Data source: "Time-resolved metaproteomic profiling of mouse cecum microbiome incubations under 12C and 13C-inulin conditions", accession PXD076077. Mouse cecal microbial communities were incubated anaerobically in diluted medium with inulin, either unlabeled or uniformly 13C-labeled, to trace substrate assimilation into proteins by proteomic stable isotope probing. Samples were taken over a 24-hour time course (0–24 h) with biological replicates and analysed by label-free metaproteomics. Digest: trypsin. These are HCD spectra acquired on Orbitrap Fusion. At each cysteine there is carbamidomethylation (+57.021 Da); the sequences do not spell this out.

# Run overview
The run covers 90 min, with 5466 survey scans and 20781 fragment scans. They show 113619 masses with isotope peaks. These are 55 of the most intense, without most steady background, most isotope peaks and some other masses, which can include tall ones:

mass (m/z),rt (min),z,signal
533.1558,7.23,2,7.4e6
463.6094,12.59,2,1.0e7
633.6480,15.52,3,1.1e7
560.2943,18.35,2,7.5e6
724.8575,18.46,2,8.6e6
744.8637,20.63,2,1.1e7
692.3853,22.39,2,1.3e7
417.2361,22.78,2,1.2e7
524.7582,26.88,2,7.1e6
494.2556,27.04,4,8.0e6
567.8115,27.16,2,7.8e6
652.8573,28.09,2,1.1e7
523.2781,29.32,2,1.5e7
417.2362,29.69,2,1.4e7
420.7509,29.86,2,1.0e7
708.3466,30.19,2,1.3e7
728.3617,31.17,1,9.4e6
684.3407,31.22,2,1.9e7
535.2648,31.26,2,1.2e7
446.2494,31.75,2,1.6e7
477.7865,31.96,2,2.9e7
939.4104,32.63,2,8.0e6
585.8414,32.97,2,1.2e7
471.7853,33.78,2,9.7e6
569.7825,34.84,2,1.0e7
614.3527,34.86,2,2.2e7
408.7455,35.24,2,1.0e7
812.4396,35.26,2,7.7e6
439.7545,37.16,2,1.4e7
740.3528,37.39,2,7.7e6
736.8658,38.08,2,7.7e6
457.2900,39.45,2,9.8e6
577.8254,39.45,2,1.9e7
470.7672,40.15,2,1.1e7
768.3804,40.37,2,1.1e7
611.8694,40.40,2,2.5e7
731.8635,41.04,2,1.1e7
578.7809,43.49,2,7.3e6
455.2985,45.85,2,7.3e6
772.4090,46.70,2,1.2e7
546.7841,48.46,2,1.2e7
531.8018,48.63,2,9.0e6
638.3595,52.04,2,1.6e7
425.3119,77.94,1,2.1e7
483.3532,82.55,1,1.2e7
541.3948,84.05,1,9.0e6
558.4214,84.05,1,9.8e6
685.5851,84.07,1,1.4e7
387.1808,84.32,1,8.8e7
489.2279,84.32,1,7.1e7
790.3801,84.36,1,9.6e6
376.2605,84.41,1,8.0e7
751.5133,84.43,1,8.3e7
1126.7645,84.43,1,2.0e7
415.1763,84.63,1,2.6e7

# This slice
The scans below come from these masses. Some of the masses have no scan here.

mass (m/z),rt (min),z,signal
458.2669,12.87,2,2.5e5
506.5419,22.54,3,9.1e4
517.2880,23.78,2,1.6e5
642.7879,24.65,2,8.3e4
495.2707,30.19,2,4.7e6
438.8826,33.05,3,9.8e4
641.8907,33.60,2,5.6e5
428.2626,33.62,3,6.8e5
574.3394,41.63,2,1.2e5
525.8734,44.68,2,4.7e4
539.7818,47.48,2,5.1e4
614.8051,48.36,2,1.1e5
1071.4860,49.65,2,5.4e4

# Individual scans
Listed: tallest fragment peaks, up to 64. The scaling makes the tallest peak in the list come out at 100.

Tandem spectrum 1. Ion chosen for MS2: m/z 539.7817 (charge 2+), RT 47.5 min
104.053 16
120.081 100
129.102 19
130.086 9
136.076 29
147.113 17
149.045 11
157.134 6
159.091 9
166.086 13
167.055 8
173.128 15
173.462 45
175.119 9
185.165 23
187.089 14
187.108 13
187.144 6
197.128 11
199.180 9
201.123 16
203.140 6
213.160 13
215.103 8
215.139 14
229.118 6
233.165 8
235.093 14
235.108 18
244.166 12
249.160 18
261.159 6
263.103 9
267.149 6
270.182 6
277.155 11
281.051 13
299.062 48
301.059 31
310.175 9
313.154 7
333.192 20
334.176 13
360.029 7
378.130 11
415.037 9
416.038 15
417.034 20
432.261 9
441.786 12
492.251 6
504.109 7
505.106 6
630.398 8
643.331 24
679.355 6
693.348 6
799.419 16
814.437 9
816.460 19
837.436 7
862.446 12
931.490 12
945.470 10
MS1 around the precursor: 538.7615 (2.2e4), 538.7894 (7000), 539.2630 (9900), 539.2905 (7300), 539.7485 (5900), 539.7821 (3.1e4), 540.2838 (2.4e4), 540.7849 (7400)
Peak assignments:
mz,ion
120.08,imm(F)
129.10,y1-H2O
130.09,y1-NH3
147.11,y1
159.09,imm(W)
235.11,a2
263.10,b2
270.18,internal-AVV
333.19,y2
378.13,b3
432.26,y3
630.40,y5
816.46,y7
931.49,y8
Best match: FDDAVVVWK, probability 0.99

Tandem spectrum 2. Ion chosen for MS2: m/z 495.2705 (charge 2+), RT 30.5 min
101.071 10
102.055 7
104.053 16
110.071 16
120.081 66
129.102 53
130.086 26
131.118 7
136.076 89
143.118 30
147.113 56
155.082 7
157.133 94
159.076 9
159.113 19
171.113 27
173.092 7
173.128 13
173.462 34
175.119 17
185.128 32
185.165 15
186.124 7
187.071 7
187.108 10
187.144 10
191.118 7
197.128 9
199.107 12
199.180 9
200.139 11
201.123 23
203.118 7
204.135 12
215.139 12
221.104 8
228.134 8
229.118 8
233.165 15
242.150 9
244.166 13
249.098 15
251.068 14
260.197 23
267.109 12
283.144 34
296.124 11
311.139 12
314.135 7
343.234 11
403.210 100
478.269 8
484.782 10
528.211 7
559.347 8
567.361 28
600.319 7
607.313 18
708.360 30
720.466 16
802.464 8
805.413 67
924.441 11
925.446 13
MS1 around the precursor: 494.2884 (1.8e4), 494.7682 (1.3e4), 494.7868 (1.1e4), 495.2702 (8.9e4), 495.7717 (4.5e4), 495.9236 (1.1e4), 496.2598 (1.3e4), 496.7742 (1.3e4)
Peak assignments: none made
Best match: unknown

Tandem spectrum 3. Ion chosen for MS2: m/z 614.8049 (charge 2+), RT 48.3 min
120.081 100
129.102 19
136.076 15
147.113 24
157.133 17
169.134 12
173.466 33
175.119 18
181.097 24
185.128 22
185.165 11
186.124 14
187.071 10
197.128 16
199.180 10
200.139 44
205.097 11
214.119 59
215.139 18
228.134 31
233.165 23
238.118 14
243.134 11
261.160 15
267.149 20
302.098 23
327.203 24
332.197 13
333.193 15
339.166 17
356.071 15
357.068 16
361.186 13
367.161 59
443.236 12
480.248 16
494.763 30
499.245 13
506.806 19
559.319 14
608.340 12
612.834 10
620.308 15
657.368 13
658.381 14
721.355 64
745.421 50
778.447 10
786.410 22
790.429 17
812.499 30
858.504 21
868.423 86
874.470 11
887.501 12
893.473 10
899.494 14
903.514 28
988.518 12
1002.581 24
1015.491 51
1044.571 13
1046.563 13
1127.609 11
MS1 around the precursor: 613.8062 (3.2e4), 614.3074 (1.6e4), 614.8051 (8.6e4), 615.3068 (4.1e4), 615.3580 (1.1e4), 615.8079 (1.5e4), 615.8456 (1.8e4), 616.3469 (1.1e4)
Peak assignments:
mz,ion
120.08,imm(F)
129.10,y1-H2O
147.11,y1
186.12,a3
200.14,y2-H2O
214.12,b3
333.19,a4
361.19,b4
499.25,y8-H2O^2
620.31,y5
721.36,y6
868.42,y7
1015.49,y8
Best match: GGVFFTCELAK, probability 0.99

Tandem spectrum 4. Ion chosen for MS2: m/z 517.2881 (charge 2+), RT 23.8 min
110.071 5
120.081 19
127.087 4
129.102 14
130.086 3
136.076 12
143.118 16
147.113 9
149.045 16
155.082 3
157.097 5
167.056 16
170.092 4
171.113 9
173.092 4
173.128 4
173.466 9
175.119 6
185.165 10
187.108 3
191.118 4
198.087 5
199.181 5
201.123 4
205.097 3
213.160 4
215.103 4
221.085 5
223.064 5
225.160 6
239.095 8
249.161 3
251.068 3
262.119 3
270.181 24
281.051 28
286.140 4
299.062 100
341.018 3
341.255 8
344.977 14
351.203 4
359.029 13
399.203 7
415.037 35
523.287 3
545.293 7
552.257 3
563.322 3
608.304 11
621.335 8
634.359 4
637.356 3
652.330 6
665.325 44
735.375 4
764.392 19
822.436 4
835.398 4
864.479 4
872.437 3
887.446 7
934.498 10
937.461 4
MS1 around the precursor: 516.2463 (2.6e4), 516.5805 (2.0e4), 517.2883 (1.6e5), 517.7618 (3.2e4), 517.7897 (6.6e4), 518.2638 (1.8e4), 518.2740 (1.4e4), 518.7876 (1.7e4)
Peak assignments:
mz,ion
129.10,a2
130.09,y1-NH3
136.08,imm(Y)
147.11,y1
157.10,b2
187.11,y2-NH3
270.18,b3
608.30,y6
665.33,y7
764.39,y8
934.50,y10
Best match: VGLVGPSGYGK, probability 0.99

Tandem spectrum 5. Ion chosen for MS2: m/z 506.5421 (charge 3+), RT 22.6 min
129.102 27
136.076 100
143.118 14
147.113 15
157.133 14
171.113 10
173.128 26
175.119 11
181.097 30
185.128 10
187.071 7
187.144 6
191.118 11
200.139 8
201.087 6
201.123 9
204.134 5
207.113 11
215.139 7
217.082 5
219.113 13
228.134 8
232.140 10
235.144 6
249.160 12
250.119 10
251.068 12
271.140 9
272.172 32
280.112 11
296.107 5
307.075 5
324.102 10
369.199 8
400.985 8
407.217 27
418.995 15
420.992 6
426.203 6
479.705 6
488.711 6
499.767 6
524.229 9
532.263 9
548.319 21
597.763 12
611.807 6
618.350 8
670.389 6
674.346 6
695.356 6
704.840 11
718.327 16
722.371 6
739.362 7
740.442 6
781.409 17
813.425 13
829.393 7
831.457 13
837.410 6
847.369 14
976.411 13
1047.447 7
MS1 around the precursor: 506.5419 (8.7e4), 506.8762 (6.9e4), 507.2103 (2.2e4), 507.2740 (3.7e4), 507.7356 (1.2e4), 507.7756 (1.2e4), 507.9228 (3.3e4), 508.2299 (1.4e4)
Peak assignments:
mz,ion
136.08,imm(Y)
175.12,y1
232.14,y2
296.11,a2
324.10,b2
369.20,y3
479.71,y8-H2O^2
488.71,y8^2
524.23,y9^2
532.26,y4
597.76,y10^2
718.33,y6
847.37,y7
976.41,y8
1047.45,y9
Best match: YCFAEEGEYHGR, probability 0.99

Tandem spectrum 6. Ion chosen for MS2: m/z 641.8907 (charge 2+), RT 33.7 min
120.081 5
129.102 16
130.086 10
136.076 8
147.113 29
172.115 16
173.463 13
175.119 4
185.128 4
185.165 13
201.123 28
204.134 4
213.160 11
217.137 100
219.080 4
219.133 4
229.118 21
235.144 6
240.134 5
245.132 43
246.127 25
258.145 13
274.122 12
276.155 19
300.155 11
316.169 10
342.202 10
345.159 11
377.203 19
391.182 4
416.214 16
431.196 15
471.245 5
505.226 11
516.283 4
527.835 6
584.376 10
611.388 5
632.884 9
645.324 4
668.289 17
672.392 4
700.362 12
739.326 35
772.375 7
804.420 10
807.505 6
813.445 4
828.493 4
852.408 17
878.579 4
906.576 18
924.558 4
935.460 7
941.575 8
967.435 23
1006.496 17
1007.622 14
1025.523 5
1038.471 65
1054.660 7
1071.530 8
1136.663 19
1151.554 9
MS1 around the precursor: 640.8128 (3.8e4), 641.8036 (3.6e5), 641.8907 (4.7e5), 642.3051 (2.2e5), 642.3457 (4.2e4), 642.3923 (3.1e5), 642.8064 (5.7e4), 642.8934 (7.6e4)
Peak assignments:
mz,ion
129.10,y1-H2O
130.09,y1-NH3
147.11,y1
201.12,a2
229.12,b2
258.15,y2-H2O
276.16,y2
342.20,b3
377.20,y3
527.84,y9^2
584.38,y10^2
611.39,b5
632.88,p-H2O^2
672.39,y6
807.51,b7
828.49,y7
878.58,a8
906.58,b8
924.56,y8-NH3
941.58,y8
1007.62,b9
1054.66,y9
1136.66,b10
Best match: DIILRPVVTEK, probability 0.99
Further peaks fit a co-eluting peptide: MLADIAYNDEK [z=2] - b2 245.13, b3 316.17, y3 391.18, b4 431.20, y4 505.23, y5 668.29, y6 739.33, y7 852.41, y8 967.44, y9 1038.47, y10 1151.55

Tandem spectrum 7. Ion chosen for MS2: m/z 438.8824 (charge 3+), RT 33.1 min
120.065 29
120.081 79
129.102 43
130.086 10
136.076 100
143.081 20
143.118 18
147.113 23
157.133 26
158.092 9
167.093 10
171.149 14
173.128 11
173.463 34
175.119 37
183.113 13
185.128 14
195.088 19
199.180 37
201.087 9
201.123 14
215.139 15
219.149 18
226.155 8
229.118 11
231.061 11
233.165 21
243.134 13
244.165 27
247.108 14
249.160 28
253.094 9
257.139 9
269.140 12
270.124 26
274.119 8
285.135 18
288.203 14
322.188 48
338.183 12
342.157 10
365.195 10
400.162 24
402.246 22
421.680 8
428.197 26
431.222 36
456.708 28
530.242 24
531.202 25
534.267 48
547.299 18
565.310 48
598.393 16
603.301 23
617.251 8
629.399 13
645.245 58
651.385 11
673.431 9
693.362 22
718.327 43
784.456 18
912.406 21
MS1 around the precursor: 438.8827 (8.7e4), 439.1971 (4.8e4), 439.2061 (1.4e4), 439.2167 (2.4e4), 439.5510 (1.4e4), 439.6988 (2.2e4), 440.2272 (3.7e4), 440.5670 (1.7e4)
Peak assignments:
mz,ion
120.08,imm(F)
143.08,b2
158.09,y1-NH3
175.12,y1
342.16,internal-FGH
428.20,y7^2
456.71,y8^2
530.24,y9^2
603.30,y5
718.33,y6
912.41,y8
Best match: AAIFGHDANWGR, probability 0.99

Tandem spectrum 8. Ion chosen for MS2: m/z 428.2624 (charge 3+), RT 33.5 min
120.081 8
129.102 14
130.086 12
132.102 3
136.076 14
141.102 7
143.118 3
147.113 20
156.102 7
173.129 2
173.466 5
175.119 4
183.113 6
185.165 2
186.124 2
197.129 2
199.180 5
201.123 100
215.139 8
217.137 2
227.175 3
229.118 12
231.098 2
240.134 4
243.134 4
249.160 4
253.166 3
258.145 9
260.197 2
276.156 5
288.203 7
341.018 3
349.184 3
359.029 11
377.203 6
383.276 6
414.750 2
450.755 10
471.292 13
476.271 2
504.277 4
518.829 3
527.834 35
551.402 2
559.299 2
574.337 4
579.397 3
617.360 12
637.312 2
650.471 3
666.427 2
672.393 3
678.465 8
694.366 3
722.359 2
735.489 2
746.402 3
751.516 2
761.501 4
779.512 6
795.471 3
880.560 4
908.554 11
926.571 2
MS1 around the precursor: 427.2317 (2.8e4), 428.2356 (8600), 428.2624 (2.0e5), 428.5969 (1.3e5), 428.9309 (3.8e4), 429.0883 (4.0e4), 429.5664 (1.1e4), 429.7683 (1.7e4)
Same neutral mass as scan 6, at another charge and at about the same time. Shared peaks include scan 6's b2, y1, y2, y3, y6 and y9^2.
Peak assignments:
mz,ion
129.10,y1-H2O
130.09,y1-NH3
147.11,y1
197.13,internal-PV
199.18,internal-II-CO
201.12,a2
227.18,internal-II
229.12,b2
231.10,internal-TE
258.15,y2-H2O
276.16,y2
377.20,y3
383.28,internal-ILR
414.75,y7^2
471.29,y8^2
476.27,y4
518.83,y9-H2O^2
527.83,y9^2
672.39,y6
Best match: DIILRPVVTEK, probability 0.99

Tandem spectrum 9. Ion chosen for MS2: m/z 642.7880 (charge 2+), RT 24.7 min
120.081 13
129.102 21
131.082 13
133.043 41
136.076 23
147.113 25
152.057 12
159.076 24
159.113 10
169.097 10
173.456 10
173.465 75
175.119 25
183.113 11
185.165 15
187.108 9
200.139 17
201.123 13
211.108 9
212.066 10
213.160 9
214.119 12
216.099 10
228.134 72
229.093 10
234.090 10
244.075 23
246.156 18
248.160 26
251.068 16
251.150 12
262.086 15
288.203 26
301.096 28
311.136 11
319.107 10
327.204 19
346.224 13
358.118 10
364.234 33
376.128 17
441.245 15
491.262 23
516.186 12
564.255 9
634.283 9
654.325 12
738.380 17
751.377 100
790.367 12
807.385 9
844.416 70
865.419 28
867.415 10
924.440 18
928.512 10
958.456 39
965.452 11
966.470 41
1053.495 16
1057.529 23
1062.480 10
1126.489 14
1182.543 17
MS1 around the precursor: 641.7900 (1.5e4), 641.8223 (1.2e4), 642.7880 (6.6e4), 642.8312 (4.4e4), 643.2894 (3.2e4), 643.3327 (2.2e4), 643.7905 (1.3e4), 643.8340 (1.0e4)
Peak assignments:
mz,ion
129.10,y1-H2O
131.08,a2
133.04,imm(C(cam))
136.08,imm(Y)
147.11,y1
159.08,b2
248.16,y2
301.10,b3-H2O
319.11,b3
358.12,internal-CTN-H2O
376.13,internal-CTN
491.26,y4
516.19,b5-H2O
654.33,y5
751.38,y6
865.42,y7
966.47,y8
1126.49,y9
Best match: GTCTNPYGWTK, probability 0.99

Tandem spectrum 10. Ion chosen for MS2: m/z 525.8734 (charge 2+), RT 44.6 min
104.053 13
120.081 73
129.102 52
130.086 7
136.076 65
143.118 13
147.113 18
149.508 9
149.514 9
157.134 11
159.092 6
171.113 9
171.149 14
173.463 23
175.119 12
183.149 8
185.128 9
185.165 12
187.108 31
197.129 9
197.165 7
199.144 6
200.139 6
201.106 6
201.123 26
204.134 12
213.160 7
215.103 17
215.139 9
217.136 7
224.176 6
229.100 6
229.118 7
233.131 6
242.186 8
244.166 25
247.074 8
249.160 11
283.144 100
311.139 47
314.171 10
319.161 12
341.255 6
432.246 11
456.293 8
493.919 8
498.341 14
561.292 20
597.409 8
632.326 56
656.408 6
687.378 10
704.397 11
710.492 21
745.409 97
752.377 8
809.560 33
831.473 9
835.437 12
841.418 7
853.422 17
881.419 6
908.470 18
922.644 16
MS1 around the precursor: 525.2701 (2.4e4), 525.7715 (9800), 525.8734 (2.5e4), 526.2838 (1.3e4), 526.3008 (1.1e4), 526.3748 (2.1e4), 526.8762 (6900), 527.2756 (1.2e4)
Peak assignments:
mz,ion
175.12,y1
224.18,b2-H2O
242.19,b2
341.26,b3
498.34,y4
597.41,y5
710.49,y6
809.56,y7
922.64,y8
Best match: KLVIVPILR, probability 0.90

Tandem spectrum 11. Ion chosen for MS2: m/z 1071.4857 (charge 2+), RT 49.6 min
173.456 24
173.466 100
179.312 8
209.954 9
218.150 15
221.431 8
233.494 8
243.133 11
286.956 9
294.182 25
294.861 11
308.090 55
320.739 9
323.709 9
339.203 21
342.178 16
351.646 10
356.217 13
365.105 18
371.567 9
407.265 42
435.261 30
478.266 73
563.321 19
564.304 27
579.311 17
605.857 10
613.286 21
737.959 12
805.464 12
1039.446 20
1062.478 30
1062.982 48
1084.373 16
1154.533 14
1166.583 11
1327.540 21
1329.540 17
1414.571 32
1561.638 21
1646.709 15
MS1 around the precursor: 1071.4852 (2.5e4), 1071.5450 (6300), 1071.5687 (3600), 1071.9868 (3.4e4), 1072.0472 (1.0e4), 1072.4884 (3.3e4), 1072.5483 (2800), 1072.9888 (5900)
Peak assignments:
mz,ion
218.15,y2
243.13,internal-LE
339.20,b3
356.22,internal-LLE
435.26,b4-NH3
478.27,y4
563.32,b5-H2O
564.30,b5-NH3
579.31,y5
1039.45,y10
1062.48,p-H2O^2
1062.98,p-H2O^2 iso1
1327.54,y13
1414.57,y14
1561.64,y15
Best match: QPLLEFSGACGGCGETPYAK, probability 0.90

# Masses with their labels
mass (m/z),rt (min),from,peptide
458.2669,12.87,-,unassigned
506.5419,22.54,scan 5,YCFAEEGEYHGR
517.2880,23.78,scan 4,VGLVGPSGYGK
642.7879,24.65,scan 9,GTCTNPYGWTK
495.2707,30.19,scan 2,unassigned
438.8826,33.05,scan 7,AAIFGHDANWGR
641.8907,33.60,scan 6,DIILRPVVTEK
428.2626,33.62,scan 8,DIILRPVVTEK
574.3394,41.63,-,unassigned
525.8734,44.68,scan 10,KLVIVPILR
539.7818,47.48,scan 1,FDDAVVVWK
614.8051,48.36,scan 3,GGVFFTCELAK
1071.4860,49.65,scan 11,QPLLEFSGACGGCGETPYAK